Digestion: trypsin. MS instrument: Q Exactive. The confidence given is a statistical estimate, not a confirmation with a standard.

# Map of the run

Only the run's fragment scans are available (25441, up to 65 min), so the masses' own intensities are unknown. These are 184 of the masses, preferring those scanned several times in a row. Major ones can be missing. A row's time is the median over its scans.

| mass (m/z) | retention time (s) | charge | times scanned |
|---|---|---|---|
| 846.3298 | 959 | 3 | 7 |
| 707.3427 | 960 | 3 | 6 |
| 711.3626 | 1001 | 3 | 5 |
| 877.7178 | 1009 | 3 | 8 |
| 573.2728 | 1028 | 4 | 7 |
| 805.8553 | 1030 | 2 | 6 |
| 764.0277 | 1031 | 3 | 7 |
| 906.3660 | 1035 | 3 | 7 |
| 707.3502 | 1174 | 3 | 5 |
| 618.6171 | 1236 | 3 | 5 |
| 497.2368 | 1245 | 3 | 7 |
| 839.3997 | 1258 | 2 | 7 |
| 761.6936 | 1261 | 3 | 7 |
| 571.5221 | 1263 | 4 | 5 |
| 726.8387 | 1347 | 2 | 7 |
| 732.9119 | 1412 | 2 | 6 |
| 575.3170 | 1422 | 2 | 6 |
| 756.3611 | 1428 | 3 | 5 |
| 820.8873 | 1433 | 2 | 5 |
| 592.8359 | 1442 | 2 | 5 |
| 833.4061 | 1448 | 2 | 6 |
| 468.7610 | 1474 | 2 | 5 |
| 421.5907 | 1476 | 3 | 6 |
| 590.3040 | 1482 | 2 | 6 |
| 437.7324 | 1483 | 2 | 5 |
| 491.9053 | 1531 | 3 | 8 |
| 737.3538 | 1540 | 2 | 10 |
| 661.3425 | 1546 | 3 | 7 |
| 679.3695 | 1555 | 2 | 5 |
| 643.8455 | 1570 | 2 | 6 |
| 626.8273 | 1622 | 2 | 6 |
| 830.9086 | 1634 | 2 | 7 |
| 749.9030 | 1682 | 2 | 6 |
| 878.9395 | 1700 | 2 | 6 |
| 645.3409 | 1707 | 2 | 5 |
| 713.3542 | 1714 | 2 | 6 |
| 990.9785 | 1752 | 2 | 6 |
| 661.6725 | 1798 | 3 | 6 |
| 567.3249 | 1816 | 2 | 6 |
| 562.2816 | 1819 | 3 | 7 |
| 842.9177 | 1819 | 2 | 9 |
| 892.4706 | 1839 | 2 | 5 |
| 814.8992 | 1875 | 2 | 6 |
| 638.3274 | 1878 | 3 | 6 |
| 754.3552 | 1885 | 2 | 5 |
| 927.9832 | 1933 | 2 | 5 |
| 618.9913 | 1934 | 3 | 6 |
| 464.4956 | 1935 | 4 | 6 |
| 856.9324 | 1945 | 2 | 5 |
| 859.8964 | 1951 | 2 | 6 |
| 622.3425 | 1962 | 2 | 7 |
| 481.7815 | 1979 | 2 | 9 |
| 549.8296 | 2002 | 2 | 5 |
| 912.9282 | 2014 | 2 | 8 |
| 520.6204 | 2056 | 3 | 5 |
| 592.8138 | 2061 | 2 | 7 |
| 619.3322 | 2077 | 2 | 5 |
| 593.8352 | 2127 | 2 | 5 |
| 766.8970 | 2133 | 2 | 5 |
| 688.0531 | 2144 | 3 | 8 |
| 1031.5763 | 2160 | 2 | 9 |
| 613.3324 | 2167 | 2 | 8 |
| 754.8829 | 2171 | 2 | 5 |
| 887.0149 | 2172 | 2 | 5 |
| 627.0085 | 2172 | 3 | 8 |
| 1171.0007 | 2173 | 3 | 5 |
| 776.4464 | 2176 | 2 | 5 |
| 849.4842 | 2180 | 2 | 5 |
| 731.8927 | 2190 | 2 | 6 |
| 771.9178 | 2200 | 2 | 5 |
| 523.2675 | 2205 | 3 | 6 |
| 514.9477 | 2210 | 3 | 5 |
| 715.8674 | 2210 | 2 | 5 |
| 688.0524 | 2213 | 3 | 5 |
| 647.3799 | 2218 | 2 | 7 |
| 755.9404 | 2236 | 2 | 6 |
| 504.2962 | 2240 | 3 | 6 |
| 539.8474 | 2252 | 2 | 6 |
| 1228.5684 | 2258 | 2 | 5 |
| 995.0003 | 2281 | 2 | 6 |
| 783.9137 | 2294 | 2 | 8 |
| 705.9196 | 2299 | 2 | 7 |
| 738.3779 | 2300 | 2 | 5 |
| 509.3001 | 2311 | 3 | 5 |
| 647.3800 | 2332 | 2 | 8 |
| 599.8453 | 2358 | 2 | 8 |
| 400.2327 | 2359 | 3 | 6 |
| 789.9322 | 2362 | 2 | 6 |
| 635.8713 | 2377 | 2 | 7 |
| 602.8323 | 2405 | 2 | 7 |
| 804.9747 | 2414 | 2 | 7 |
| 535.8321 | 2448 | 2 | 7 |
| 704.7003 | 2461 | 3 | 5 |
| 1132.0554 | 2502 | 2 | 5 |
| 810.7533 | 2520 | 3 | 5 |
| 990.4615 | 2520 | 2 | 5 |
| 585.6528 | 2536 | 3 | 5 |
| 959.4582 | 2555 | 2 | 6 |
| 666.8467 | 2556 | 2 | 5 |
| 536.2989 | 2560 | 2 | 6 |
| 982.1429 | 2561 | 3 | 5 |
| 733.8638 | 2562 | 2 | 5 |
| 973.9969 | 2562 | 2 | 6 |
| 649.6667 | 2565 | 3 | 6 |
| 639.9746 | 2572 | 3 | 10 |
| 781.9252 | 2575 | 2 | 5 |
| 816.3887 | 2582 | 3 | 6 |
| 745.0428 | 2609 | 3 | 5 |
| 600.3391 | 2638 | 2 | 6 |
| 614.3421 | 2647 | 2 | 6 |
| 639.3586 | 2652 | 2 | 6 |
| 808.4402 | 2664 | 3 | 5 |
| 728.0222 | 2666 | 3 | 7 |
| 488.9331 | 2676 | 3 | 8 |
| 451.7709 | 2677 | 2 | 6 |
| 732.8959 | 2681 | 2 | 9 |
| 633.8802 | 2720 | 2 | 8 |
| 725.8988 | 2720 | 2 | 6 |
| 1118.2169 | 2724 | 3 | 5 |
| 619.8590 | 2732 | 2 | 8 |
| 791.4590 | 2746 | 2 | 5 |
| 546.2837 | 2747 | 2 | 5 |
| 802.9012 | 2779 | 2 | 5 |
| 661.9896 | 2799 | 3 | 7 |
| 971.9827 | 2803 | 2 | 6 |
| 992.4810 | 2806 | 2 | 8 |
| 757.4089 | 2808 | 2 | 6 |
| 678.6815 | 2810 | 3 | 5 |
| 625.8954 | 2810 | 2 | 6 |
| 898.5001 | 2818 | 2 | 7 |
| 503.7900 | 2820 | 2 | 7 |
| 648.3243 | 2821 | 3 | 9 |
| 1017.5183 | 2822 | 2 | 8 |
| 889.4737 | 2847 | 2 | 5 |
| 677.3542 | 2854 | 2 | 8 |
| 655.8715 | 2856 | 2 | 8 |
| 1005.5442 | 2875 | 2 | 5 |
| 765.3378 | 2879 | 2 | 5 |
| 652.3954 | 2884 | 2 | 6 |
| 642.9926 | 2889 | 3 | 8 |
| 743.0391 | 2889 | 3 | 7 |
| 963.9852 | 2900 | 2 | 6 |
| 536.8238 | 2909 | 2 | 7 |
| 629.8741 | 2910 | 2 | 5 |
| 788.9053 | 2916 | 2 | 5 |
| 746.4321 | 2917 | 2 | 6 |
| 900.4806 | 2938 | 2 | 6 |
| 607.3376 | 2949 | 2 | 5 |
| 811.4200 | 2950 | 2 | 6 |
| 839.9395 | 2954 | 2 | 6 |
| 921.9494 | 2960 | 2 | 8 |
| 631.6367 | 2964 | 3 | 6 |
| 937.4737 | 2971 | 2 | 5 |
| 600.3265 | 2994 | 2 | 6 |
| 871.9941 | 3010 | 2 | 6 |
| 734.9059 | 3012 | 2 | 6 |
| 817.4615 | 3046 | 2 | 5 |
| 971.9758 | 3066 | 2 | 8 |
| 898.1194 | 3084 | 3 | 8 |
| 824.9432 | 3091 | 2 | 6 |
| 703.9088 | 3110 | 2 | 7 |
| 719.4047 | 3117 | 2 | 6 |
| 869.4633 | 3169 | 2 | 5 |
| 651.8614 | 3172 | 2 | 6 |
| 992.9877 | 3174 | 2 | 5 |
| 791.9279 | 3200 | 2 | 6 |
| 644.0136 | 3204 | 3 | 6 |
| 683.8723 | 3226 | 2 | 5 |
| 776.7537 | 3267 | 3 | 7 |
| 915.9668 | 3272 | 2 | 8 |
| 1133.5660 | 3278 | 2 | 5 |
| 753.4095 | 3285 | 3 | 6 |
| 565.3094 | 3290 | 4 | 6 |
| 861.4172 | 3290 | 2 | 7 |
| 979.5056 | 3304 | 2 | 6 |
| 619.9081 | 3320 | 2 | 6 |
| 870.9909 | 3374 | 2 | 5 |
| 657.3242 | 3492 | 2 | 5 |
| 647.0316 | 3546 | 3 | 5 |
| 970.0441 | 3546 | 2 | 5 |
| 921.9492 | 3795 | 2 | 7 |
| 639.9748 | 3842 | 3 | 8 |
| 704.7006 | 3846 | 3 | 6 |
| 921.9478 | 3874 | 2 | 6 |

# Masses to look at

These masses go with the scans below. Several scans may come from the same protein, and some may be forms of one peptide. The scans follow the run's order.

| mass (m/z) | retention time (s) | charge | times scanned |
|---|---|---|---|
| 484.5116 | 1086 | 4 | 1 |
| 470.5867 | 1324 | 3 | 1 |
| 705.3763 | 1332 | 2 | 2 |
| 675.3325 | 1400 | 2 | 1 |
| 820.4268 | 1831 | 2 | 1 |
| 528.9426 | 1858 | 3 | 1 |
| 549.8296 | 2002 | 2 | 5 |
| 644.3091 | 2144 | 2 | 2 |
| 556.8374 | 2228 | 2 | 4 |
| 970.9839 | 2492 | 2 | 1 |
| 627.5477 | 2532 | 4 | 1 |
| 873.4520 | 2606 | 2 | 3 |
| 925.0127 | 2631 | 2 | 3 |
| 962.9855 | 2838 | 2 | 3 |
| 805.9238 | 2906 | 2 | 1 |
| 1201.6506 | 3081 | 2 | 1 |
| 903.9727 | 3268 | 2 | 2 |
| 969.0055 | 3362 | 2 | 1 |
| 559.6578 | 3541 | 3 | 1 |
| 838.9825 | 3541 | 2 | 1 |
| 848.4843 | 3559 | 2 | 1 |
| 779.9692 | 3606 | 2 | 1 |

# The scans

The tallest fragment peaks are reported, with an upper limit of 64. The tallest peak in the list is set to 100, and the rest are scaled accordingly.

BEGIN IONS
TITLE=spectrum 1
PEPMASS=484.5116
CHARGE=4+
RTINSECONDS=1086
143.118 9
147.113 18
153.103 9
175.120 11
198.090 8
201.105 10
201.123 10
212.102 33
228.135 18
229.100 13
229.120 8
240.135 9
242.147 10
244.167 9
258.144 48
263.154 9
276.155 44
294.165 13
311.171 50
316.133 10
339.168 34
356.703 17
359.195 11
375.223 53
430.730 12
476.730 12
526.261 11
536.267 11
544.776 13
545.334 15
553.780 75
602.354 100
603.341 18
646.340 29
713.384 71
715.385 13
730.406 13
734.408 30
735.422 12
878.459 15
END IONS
Labelled peaks: y1 147.113; int. PM-CO 201.105; int. VE-CO 201.123; int. PN 212.102; int. VQ 228.135; int. PM 229.100; int. VE 229.120; y2-H2O 258.144; y2 276.155; b2 294.165; int. PMS 316.133; y7-H2O^2 356.703; b6-NH3^2 359.195; y3 375.223; b10-H2O^2 544.776; y5 545.334; b10^2 553.780; y6 602.354; b5-NH3 603.341; y7-NH3 713.384; y7 730.406; b6 734.408
Call: RHTKPNPMSGVQGGIVEK (99%)

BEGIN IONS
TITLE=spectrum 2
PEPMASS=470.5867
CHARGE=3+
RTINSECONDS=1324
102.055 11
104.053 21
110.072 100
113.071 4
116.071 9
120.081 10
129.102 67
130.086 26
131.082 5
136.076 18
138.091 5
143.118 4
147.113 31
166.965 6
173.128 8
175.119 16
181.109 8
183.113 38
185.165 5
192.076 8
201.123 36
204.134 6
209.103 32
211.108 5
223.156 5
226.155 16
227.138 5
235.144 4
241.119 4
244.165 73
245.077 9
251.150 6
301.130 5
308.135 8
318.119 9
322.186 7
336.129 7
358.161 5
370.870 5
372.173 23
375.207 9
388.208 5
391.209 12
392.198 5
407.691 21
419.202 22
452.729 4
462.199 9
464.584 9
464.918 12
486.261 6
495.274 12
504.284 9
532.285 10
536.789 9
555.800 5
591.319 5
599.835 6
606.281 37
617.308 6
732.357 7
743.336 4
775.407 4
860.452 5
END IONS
Labelled peaks: a1 102.055; Imm-M 104.053; Imm-H 110.072; y1-H2O 129.102; y1-NH3 130.086; y1 147.113; int. AH-CO 181.109; a2 201.123; int. AH 209.103; b2-H2O 211.108; int. HL-CO 223.156; y2-H2O 226.155; y2-NH3 227.138; y2 244.165; int. DE 245.077; int. HL 251.150; int. AHL 322.186; int. DEL 358.161; y9^3 370.870; y3 375.207; b7-H2O^2 388.208; b4-H2O 419.202; b8-H2O^2 452.729; parent-H2O^3 464.584; parent-H2O^3 iso1 464.918; b5-H2O 532.285; y9^2 555.800; y10^2 591.319; y6 732.357; b7-H2O 775.407; y7 860.452
Call: EVAHLKDELMPK (99%)

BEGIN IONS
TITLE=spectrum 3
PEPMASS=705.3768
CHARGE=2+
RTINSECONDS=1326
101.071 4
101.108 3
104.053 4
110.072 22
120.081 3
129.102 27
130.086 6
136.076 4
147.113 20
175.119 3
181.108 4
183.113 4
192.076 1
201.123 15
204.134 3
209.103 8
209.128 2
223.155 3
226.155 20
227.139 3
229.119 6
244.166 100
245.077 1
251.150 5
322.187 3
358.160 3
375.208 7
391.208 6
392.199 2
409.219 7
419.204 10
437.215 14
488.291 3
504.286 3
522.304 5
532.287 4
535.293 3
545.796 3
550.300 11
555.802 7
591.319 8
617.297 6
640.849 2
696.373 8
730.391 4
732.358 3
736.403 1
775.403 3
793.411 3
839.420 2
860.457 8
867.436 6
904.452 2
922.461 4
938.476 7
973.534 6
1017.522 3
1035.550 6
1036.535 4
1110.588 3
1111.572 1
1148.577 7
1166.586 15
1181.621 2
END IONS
Same neutral mass as scan 2, in a different charge state and at about the same time. Recurring here: that scan's y1, y2, y3, y6, y7, y9^2 and y10^2.
Labelled peaks: Imm-K 101.108; Imm-M 104.053; Imm-H 110.072; y1-H2O 129.102; y1-NH3 130.086; y1 147.113; int. AH-CO 181.108; a2 201.123; int. AH 209.103; int. HL-CO 223.155; y2-H2O 226.155; y2-NH3 227.139; b2 229.119; y2 244.166; int. DE 245.077; int. HL 251.150; int. AHL 322.187; int. DEL 358.160; y3 375.208; a4 409.219; b4-H2O 419.204; b4 437.215; y4 488.291; a5 522.304; b5-H2O 532.287; b5 550.300; y9^2 555.802; y10^2 591.319; y11^2 640.849; parent-H2O^2 696.373; y6 732.358; b7-H2O 775.403; b7 793.411; y7 860.457; b8-H2O 904.452; b8 922.461; y8 973.534; b9-H2O 1017.522; b9 1035.550; y9 1110.588; b10-H2O 1148.577; b10 1166.586; y10 1181.621
Call: EVAHLKDELMPK (99%)

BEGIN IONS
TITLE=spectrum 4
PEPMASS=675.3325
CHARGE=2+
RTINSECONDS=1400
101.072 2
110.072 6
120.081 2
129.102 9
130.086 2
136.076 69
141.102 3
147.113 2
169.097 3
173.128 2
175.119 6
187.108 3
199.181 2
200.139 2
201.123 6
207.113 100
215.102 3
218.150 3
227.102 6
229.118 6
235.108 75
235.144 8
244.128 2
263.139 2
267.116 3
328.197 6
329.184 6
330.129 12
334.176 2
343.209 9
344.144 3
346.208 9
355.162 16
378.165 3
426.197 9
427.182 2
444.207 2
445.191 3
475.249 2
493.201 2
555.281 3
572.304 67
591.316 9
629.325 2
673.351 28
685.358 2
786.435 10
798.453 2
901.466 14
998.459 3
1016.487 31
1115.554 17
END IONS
Labelled peaks: Imm-Q 101.072; y1-H2O 129.102; y1-NH3 130.086; Imm-Y 136.076; y1 147.113; int. VD-CO 187.108; y2-H2O 200.139; y2-NH3 201.123; a2 207.113; int. VD 215.102; y2 218.150; int. PE 227.102; int. DL 229.118; b2 235.108; int. YV-CO 235.144; int. YV 263.139; y3-H2O 328.197; y3-NH3 329.184; int. VDD 330.129; b3 334.176; int. DDL 344.144; y3 346.208; int. PEQ 355.162; int. YVD 378.165; int. PEQA 426.197; int. DDLT 445.191; y4 475.249; y5-NH3 555.281; y5 572.304; y6 673.351; y7 786.435; y8 901.466; y9 1016.487; y10 1115.554
Call: AYVDDLTPEQAK (99%)

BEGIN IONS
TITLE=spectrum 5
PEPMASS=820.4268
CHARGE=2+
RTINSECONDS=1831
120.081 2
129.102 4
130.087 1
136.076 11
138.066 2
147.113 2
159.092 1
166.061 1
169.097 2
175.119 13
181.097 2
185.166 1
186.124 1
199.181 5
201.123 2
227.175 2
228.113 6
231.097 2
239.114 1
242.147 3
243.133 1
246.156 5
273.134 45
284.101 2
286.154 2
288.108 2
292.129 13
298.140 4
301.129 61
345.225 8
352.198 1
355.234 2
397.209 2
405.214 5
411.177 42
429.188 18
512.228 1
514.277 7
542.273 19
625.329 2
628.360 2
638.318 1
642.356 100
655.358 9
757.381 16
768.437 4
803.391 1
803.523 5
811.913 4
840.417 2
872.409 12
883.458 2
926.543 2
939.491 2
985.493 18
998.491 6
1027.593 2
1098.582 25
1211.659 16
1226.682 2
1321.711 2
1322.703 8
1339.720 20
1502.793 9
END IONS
Labelled peaks: Imm-Y 136.076; int. PA 169.097; y1 175.119; int. II-CO 199.181; int. II 227.175; int. QI 242.147; y2 246.156; a2 273.134; int. YQ 292.129; int. PAE 298.140; b2 301.129; y3 345.225; int. QII 355.234; int. PAEV 397.209; int. YQI 405.214; b3-H2O 411.177; b3 429.188; a4 514.277; b4 542.273; y6-NH3 625.329; y6 642.356; b5 655.358; y7 757.381; b6 768.437; parent-NH3^2 811.913; y8 872.409; b7 883.458; y9 985.493; b8 998.491; y10 1098.582; y11 1211.659; y12-H2O 1321.711; y12-NH3 1322.703; y12 1339.720; y13 1502.793
Call: HYQIIIDDPAEVAR (99%)

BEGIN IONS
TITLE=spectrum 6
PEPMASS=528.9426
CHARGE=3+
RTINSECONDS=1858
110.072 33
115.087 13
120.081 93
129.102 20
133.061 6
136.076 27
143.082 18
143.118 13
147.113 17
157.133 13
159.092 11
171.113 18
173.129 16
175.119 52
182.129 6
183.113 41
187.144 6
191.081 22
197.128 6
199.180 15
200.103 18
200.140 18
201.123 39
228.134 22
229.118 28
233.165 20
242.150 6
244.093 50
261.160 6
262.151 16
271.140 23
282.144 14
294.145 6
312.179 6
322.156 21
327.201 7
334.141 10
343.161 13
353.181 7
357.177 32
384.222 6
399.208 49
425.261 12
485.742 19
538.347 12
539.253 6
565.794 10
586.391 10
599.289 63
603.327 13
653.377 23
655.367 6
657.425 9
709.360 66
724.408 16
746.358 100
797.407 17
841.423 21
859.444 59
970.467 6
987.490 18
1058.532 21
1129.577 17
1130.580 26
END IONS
Labelled peaks: Imm-H 110.072; int. AA-CO 115.087; Imm-F 120.081; int. AA 143.082; int. VA-CO 143.118; int. VA 171.113; y1 175.119; int. AQ 200.103; int. QV-CO 200.140; a2 201.123; int. QV 228.134; b2 229.118; int. LF-CO 233.165; int. QL 242.150; int. DQ 244.093; int. LF 261.160; y2 262.151; int. AAQ 271.140; int. DQV 343.161; b3 357.177; int. AAQL 384.222; y3 399.208; y8-NH3^2 485.742; y5 599.289; y6 746.358; y7-H2O 841.423; y7 859.444; y8-NH3 970.467; y9 1058.532; y10 1129.577
Call: LDQVAAQLFAEHSR (99%)

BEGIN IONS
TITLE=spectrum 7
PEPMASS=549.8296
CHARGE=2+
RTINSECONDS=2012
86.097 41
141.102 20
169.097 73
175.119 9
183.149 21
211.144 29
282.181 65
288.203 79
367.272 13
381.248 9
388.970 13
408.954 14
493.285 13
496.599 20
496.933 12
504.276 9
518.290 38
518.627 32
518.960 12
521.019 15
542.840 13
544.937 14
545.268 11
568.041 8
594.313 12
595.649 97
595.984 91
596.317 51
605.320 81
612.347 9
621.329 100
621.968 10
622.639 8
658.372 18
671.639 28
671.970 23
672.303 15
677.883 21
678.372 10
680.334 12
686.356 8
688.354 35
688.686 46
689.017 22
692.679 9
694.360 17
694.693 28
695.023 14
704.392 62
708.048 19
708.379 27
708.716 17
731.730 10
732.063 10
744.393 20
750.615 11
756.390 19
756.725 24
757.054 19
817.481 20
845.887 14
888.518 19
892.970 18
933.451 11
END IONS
Labelled peaks: Imm-L/I 86.097; y1 175.119; a2 183.149; b2 211.144; b3 282.181; y2 288.203; int. PAIV 381.248; y9^2 493.285; y4 504.276; y5 605.320; y6 704.392; y7 817.481; y8 888.518
Call: LPAIVTTDLR (99%)

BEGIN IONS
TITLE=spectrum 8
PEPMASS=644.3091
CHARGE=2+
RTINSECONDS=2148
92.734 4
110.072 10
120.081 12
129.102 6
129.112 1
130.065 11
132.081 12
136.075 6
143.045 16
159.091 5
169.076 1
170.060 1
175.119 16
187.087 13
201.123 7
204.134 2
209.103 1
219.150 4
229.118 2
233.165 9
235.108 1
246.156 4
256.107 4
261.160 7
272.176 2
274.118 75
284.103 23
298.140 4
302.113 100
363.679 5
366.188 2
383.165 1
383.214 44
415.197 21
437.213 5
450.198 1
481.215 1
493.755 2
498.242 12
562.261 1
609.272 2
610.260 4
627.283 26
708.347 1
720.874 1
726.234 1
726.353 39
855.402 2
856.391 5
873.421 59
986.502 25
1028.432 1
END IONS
Labelled peaks: Imm-H 110.072; Imm-F 120.081; Imm-R 129.112; Imm-W 159.091; y1 175.119; int. VE-CO 201.123; int. HA 209.103; int. VE 229.118; int. LF-CO 233.165; y2 246.156; int. LF 261.160; a2 274.118; b2-H2O 284.103; b2 302.113; y6^2 363.679; y3-NH3 366.188; y3 383.214; b3 415.197; y7^2 437.213; y4-NH3 481.215; y8^2 493.755; y4 498.242; b4 562.261; y5-H2O 609.272; y5-NH3 610.260; y5 627.283; y6-H2O 708.347; y6 726.353; y7-H2O 855.402; y7-NH3 856.391; y7 873.421; y8 986.502
Call: DWLFVEDHAR (99%)

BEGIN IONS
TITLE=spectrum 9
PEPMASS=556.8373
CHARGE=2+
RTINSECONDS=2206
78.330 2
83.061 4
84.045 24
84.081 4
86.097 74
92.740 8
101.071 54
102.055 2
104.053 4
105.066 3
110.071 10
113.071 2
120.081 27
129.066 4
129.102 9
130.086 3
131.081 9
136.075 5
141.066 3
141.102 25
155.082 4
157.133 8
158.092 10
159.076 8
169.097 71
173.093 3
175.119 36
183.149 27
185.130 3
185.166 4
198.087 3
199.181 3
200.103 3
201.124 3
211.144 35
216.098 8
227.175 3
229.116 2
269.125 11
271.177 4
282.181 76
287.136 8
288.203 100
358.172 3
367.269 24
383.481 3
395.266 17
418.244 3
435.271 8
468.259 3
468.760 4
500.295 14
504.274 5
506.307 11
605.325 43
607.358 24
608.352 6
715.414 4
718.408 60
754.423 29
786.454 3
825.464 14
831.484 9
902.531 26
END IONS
Labelled peaks: none made
Call: none found

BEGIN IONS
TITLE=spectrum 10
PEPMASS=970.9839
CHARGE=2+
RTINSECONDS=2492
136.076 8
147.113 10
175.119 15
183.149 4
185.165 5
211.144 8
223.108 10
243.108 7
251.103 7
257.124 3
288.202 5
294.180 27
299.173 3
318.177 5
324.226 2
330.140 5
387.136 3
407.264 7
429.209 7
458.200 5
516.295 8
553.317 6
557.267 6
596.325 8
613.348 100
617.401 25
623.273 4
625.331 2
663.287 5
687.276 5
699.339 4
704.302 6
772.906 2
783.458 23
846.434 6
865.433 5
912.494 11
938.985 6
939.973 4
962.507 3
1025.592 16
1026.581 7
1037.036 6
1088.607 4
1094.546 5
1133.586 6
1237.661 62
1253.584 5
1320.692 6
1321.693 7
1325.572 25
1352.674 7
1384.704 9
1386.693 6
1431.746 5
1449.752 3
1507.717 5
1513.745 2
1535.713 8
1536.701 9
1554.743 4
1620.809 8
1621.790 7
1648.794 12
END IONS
Labelled peaks: y1 175.119; int. LP-CO 183.149; int. LP 211.144; int. NQ 243.108; int. QQ 257.124; y2 288.202; int. SNQ 330.140; b4 429.209; int. SNQQ 458.200; y4 516.295; b5 557.267; y5-NH3 596.325; y5 613.348; b6-NH3 687.276; b6 704.302; y7 783.458; y8 912.494; parent-CH4SO^2 938.985; y11 1237.661; y12-CH4SO 1320.692; y12-CH4SO iso1 1321.693; y12 1384.704
Call: VSNQQM[Oxidation]PDLEGLPPMLR (99%)

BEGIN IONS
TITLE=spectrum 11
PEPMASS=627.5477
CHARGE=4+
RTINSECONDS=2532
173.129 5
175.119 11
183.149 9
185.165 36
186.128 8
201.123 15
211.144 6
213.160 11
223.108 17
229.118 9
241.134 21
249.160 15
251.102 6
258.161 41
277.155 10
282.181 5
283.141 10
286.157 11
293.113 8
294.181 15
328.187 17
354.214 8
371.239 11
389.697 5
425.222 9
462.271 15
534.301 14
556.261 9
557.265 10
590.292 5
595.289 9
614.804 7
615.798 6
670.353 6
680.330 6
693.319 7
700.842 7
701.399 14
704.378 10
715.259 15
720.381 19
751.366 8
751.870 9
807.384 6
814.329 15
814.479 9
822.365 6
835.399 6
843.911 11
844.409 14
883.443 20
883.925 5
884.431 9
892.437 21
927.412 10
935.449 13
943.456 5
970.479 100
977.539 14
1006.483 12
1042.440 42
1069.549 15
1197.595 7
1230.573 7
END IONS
Labelled peaks: y2-NH3 277.155; int. PGQ 283.141; y2 294.181; y3 425.222; y4 556.261; y16^3 595.289; y10^2 615.798; y5 693.319; y12^2 700.842; y13^2 751.366; y13^2 iso1 751.870; y6 822.365; y15-NH3^2 835.399; y15^2 843.911; y15^2 iso1 844.409; y16-NH3^2 883.925; y16-NH3^2 iso1 884.431; y16^2 892.437; y7 935.449; y8 1006.483; y10 1230.573
Call: VGSSYETPGQTGLSHALEHMMFK (99%)

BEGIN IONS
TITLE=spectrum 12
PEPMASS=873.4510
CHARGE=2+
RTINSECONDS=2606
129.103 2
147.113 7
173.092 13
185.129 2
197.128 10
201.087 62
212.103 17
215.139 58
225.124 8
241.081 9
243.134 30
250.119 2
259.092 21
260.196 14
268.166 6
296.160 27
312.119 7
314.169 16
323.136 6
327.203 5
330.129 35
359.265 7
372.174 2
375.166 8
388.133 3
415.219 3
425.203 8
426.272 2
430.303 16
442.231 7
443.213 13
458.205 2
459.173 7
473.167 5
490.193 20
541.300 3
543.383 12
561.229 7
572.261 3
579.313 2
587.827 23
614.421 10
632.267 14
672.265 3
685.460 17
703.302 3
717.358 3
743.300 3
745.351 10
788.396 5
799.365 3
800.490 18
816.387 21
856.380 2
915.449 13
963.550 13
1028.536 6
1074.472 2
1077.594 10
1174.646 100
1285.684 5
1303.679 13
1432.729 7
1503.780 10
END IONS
Labelled peaks: y1-H2O 129.103; y1 147.113; int. AE-CO 173.092; int. IA 185.129; int. AE 201.087; int. PN 212.103; a2 215.139; b2-H2O 225.124; int. EE-H2O 241.081; b2 243.134; int. EE 259.092; y2 260.196; b3-H2O 296.160; int. AEE-H2O 312.119; b3 314.169; int. AALA 327.203; int. AEE 330.129; y3 359.265; int. PNY 375.166; a4 415.219; b4-H2O 425.203; y4 430.303; b4 443.213; int. PNYD 490.193; y5 543.383; int. PNYDA 561.229; b5 572.261; y11-NH3^2 579.313; y11^2 587.827; y6 614.421; int. PNYDAA 632.267; y7 685.460; y8 800.490; y9 963.550; y10 1077.594; y11 1174.646; y12-H2O 1285.684; y12 1303.679; y13 1432.729; y14 1503.780
Call: EIAEEPNYDAALAVLK (99%)

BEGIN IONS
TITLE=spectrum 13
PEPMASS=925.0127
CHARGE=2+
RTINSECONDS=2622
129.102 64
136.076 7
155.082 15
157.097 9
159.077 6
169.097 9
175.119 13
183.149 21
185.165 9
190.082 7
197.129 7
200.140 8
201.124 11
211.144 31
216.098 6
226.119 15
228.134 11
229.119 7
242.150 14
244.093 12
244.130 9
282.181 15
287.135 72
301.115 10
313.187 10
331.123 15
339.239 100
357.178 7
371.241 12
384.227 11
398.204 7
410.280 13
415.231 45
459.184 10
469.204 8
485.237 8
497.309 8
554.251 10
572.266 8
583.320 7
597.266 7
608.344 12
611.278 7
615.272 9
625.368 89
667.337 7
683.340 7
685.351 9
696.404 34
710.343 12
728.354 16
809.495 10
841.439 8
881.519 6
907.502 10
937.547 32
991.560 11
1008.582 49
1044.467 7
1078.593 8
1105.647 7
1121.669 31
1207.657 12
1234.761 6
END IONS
Labelled peaks: a2 129.102; int. PG 155.082; b2 157.097; int. SA 159.077; int. AP 169.097; int. PI-CO 183.149; y2 190.082; int. PI 211.144; int. SAG 216.098; b3-H2O 226.119; int. QL 242.150; int. DQ 244.093; b3 244.130; int. LAP 282.181; y3 287.135; int. GDQ 301.115; int. IAGA 313.187; int. SAGD 331.123; int. PIK 339.239; int. DQL 357.178; y4-NH3 398.204; y4 415.231; b6-H2O 469.204; b7-H2O 597.266; y6-NH3 608.344; b7 615.272; y6 625.368; y7 696.404; b8-H2O 710.343; b8 728.354; y8 809.495; b9 841.439; y10 937.547; y11-NH3 991.560; y11 1008.582; y12 1121.669; y13 1234.761
Call: GVSAGDQLIAGALAPIKPGN (99%)

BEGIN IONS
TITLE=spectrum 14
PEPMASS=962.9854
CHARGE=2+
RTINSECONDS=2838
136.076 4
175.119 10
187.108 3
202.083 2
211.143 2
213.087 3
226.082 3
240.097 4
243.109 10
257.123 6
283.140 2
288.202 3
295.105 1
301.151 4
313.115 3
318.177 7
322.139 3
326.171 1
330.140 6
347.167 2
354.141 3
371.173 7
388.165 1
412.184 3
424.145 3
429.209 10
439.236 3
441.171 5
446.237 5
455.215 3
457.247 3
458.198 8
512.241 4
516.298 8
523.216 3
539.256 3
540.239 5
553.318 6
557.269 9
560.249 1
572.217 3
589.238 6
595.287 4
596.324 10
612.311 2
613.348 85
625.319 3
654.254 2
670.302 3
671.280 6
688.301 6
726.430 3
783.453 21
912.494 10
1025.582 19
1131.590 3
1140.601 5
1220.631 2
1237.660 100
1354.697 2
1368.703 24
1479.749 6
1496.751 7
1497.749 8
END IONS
Compared with scan 10, this peptide measures about 16.00 Da lighter. The peaks in common include that scan's b5, y1, y2, y4, y5, y7, y8 and y11. Shifted by that mass: that scan's b6 to 688.301, y12 to 1368.703.
Labelled peaks: y1 175.119; b2 187.108; int. SN 202.083; int. LP 211.143; int. PD 213.087; int. NQ 243.109; int. QQ 257.123; b3-H2O 283.140; y2 288.202; b3 301.151; int. PDL 326.171; int. SNQ 330.140; int. QQM 388.165; b4-NH3 412.184; b4 429.209; int. LPPM 439.236; int. PDLE 455.215; int. SNQQ 458.198; y4 516.298; b5-H2O 539.256; b5-NH3 540.239; b5 557.269; y5-NH3 596.324; y5 613.348; int. PDLEGL 625.319; b6-H2O 670.302; b6-NH3 671.280; b6 688.301; y6 726.430; y7 783.453; y8 912.494; y9 1025.582; y10 1140.601; y11-NH3 1220.631; y11 1237.660; y12 1368.703; y13-NH3 1479.749; y13 1496.751; y13 iso1 1497.749
Call: VSNQQMPDLEGLPPMLR (99%)

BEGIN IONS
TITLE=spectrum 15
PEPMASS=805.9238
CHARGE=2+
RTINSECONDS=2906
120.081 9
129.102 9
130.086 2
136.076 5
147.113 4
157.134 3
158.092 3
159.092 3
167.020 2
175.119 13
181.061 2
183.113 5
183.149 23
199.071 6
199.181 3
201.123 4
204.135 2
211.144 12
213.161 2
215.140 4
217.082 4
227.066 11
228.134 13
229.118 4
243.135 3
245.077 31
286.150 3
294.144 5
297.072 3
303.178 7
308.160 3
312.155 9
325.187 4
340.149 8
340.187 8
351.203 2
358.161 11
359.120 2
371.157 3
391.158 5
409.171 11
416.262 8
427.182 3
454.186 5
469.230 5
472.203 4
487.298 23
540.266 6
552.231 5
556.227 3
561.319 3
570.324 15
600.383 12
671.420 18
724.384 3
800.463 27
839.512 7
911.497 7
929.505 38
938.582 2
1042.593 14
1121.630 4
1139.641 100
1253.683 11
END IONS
Labelled peaks: y1-NH3 158.092; y1 175.119; int. PI-CO 183.149; int. DL-CO 201.123; int. PI 211.144; int. IE-CO 215.140; a2 217.082; b2-H2O 227.066; int. LN 228.134; int. DL 229.118; int. IE 243.135; b2 245.077; y2-NH3 286.150; y2 303.178; int. LNP 325.187; b3-H2O 340.149; int. PIE 340.187; b3 358.161; y3 416.262; int. PIEE 469.230; b4 472.203; y4 487.298; int. PIEEA 540.266; b5-NH3 552.231; y10-H2O^2 561.319; y10^2 570.324; y5 600.383; y6 671.420; y7 800.463; y8-H2O 911.497; y8 929.505; y9 1042.593; y10-H2O 1121.630; y10 1139.641; y11 1253.683
Call: EDLNPIEEAIALQR (99%)

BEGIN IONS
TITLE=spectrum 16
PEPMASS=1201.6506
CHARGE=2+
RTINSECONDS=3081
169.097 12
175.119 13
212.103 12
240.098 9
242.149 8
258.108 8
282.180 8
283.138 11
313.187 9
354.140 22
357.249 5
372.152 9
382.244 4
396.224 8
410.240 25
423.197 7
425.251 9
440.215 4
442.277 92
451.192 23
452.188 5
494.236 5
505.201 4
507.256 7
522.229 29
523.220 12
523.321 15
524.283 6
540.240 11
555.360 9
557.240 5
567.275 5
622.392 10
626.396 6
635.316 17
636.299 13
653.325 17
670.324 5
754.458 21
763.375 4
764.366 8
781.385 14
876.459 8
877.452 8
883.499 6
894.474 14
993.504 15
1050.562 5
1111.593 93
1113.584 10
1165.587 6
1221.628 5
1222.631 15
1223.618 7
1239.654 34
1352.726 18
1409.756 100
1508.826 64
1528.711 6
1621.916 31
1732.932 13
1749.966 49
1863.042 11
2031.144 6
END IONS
Labelled peaks: int. PA 169.097; y1 175.119; int. NP 212.103; b2-H2O 240.098; int. IQ 242.149; b2 258.108; int. PAI 282.180; int. NPA 283.138; int. AIQ 313.187; b3-H2O 354.140; b3 372.152; int. NPAI 396.224; int. PAIQ 410.240; y4-NH3 425.251; y4 442.277; b4-H2O 451.192; b5-H2O 522.229; int. PAIQI 523.321; b5 540.240; y5 555.360; int. PMEGAA 557.240; int. PAIQIV 622.392; y6 626.396; b6-H2O 635.316; b6-NH3 636.299; b6 653.325; y8 754.458; b7-H2O 763.375; b7 781.385; b8-H2O 876.459; y9 883.499; b8 894.474; b10 1050.562; y11 1111.593; y12-NH3 1222.631; y12 1239.654; y13 1352.726; y14 1409.756; y15 1508.826; y16 1621.916; y17-NH3 1732.932; y17 1749.966; y18 1863.042; y20 2031.144
Call: EQNPAIQIVGLQPMEGAAIPGIR (99%)

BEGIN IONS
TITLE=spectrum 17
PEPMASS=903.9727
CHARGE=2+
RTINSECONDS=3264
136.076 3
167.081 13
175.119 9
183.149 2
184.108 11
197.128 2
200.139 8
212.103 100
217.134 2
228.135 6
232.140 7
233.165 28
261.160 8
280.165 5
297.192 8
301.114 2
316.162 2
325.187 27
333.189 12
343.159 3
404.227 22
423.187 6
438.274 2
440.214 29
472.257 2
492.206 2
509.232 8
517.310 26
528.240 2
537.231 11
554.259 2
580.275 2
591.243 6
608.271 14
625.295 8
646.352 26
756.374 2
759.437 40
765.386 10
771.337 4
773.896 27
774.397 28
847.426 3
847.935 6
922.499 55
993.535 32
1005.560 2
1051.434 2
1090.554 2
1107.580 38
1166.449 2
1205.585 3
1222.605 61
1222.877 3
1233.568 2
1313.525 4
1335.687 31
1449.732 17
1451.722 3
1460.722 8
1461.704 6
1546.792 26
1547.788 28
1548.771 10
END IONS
Labelled peaks: Imm-Y 136.076; y1 175.119; int. PN-CO 184.108; int. NI-CO 200.139; int. PN 212.103; int. NI 228.135; y2 232.140; a2 233.165; b2 261.160; int. DNA 301.114; y3-NH3 316.162; int. PNI 325.187; y3 333.189; int. NID 343.159; y4 404.227; int. PNID 440.214; b4 472.257; y5 517.310; int. PNIDN 554.259; int. PNIDNA 625.295; y6 646.352; y7 759.437; y14-NH3^2 765.386; y14^2 773.896; y14^2 iso1 774.397; y15^2 847.426; y8 922.499; y9 993.535; y10-NH3 1090.554; y10 1107.580; y11-NH3 1205.585; y11 1222.605; y12 1335.687; y13 1449.732; y14 1546.792; y14 iso1 1547.788
Call: LFPNIDNAYLELATGR (99%)

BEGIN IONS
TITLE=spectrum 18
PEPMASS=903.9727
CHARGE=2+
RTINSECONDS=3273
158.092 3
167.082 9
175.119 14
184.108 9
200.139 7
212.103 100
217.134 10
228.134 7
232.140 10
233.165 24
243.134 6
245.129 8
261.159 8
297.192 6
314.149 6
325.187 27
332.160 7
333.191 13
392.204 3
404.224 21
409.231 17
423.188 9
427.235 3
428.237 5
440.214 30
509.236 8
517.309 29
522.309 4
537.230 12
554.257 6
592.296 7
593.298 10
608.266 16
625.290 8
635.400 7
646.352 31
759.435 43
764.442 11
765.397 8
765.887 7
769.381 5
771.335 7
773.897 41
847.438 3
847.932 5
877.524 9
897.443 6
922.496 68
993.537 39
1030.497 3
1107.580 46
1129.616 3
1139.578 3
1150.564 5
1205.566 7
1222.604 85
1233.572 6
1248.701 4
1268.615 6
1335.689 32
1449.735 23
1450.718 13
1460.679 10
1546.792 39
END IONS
The same precursor as scan 17 and at about the same time. Recurring here: that scan's y9, y10, y11, y12, y13, y14, y14^2 and y15^2.
Labelled peaks: y1-NH3 158.092; y1 175.119; int. PN-CO 184.108; int. NI-CO 200.139; int. PN 212.103; int. FP-CO 217.134; int. NI 228.134; y2 232.140; a2 233.165; int. LE 243.134; int. FP 245.129; b2 261.159; int. PNI 325.187; y3 333.191; y4 404.224; int. PNID 440.214; y5 517.309; int. PNIDN 554.257; int. PNIDNA 625.290; y6 646.352; y7 759.435; y14^2 773.897; y15^2 847.438; y8 922.496; y9 993.537; b9-H2O 1030.497; y10 1107.580; y11 1222.604; y12 1335.689; y13 1449.735; y14 1546.792
Call: LFPNIDNAYLELATGR (99%)

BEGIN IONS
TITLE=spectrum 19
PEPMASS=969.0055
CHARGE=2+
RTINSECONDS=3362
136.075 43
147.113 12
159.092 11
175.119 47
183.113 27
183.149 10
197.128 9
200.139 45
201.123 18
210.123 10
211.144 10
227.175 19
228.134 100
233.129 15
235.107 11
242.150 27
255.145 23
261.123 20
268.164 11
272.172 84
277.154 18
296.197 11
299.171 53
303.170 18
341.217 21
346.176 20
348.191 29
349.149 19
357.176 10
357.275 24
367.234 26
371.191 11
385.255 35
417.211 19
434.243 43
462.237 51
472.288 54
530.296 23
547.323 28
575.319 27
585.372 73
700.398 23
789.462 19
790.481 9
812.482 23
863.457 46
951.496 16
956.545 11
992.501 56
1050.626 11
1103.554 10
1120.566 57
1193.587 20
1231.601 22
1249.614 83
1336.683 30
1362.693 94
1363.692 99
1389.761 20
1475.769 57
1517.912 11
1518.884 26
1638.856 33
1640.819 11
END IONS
Labelled peaks: Imm-Y 136.075; y1 175.119; int. IS-H2O 183.113; int. LP-CO 183.149; a3 200.139; int. IS 201.123; b3-H2O 210.123; int. LP 211.144; int. LL 227.175; b3 228.134; int. AY 235.107; int. GIA 242.150; y2-NH3 255.145; y2 272.172; int. YL 277.154; b4 299.171; int. IAY 348.191; int. LEQ 371.191; y3 385.255; a5 434.243; b5 462.237; y4 472.288; a6 547.323; b6 575.319; y5 585.372; y6 700.398; y7 863.457; y8 992.501; y9 1120.566; y10-H2O 1231.601; y10 1249.614; y11 1362.693; y11 iso1 1363.692; y12 1475.769; y13 1638.856
Call: GGIAYLLEQEYDISLPR (99%)

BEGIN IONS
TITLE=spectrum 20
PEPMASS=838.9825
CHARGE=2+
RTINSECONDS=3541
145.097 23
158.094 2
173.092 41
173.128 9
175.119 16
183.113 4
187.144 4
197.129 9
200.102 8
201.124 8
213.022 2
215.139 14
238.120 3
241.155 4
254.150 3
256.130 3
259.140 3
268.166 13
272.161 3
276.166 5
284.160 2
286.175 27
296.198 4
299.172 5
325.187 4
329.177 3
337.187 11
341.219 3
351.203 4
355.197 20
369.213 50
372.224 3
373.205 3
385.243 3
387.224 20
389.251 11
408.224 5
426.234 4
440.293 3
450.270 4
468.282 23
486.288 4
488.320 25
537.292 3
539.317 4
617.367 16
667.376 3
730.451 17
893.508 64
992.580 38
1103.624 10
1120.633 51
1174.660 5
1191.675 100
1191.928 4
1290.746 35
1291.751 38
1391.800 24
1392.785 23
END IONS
Labelled peaks: none made
Call: unknown

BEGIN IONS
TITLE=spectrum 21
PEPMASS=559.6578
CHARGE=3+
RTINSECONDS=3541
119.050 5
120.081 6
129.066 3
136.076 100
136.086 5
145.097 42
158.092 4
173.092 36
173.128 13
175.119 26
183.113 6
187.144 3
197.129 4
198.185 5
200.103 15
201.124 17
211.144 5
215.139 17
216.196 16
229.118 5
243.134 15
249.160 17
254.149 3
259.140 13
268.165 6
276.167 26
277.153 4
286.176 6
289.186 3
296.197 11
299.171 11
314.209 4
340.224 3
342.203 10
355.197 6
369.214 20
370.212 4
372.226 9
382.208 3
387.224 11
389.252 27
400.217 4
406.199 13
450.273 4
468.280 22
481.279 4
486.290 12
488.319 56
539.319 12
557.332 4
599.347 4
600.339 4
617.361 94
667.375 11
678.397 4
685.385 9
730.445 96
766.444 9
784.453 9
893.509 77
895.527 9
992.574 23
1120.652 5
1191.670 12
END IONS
Labelled peaks: none made
Call: no confident match

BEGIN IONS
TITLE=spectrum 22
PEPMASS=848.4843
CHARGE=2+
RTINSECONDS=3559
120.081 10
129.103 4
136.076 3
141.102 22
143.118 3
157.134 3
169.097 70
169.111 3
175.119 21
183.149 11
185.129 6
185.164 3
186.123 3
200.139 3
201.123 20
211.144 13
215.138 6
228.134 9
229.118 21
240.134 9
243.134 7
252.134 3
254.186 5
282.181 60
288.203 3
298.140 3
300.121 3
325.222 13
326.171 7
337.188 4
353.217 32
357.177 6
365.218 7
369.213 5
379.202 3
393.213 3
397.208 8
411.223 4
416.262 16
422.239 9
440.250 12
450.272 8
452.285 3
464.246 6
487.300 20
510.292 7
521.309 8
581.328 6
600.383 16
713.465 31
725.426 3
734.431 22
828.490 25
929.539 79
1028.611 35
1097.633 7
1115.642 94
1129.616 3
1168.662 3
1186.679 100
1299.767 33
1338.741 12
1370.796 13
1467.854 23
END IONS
Labelled peaks: int. PA-CO 141.102; int. AL-CO 157.134; int. PA 169.097; y1 175.119; int. AL 185.129; a2 201.123; b2 229.118; int. PAL 282.181; y2 288.203; int. EPA 298.140; b3 326.171; int. PALA 353.217; a4 369.213; b4 397.208; int. EPAL 411.223; y4 416.262; int. PALAS 440.250; y5 487.300; b5 510.292; b6 581.328; y6 600.383; y7 713.465; y15-H2O^2 725.426; y15^2 734.431; y8 828.490; y9 929.539; y10 1028.611; y11-H2O 1097.633; y11 1115.642; y12-H2O 1168.662; y12 1186.679; y13 1299.767; y14 1370.796; y15 1467.854
Call: VEPALASVTDILAGALR (99%)

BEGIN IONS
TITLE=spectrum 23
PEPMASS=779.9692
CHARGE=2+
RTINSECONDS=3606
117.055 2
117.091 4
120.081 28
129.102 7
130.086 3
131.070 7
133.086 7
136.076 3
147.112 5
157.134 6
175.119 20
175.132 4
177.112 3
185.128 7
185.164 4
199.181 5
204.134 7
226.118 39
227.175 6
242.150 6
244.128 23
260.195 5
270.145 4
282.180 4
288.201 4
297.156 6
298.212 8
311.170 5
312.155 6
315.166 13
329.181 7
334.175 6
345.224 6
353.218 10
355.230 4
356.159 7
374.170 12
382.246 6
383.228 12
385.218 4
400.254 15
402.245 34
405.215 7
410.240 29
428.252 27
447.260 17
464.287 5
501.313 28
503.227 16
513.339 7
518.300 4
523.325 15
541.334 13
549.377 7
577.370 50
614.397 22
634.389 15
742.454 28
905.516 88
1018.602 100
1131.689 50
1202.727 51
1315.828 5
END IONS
Labelled peaks: Imm-Y 136.076; int. LA-CO 157.134; y1 175.119; int. LA 185.128; int. II-CO 199.181; b3-H2O 226.118; int. II 227.175; int. QL 242.150; b3 244.128; y2 288.201; int. LAI 298.212; y3 345.224; y4-NH3 385.218; a5 400.254; y4 402.245; int. IYQ 405.215; b5-H2O 410.240; b5 428.252; y5 501.313; a6 513.339; int. IIYQ 518.300; b6-H2O 523.325; b6 541.334; y6 614.397; y7 742.454; y8 905.516; y9 1018.602; y10 1131.689; y11 1202.727
Call: GSVLAIIYQLVGGIR (99%)

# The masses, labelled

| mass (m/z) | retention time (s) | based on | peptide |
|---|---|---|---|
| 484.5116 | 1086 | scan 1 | RHTKPNPMSGVQGGIVEK |
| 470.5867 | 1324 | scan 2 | EVAHLKDELMPK |
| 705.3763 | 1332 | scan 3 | EVAHLKDELMPK |
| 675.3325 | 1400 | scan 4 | AYVDDLTPEQAK |
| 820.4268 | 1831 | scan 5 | HYQIIIDDPAEVAR |
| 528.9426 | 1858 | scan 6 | LDQVAAQLFAEHSR |
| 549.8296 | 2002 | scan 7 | LPAIVTTDLR |
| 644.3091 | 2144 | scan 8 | DWLFVEDHAR |
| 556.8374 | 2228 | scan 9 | not assigned |
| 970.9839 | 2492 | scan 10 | VSNQQM[Oxidation]PDLEGLPPMLR |
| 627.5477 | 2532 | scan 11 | VGSSYETPGQTGLSHALEHMMFK |
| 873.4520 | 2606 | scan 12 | EIAEEPNYDAALAVLK |
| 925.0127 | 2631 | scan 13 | GVSAGDQLIAGALAPIKPGN |
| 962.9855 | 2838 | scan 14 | VSNQQMPDLEGLPPMLR |
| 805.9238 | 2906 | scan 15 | EDLNPIEEAIALQR |
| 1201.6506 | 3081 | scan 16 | EQNPAIQIVGLQPMEGAAIPGIR |
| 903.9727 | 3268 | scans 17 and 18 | LFPNIDNAYLELATGR |
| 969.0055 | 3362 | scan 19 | GGIAYLLEQEYDISLPR |
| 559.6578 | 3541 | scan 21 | not assigned |
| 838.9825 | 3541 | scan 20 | not assigned |
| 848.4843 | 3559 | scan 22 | VEPALASVTDILAGALR |
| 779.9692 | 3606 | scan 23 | GSVLAIIYQLVGGIR |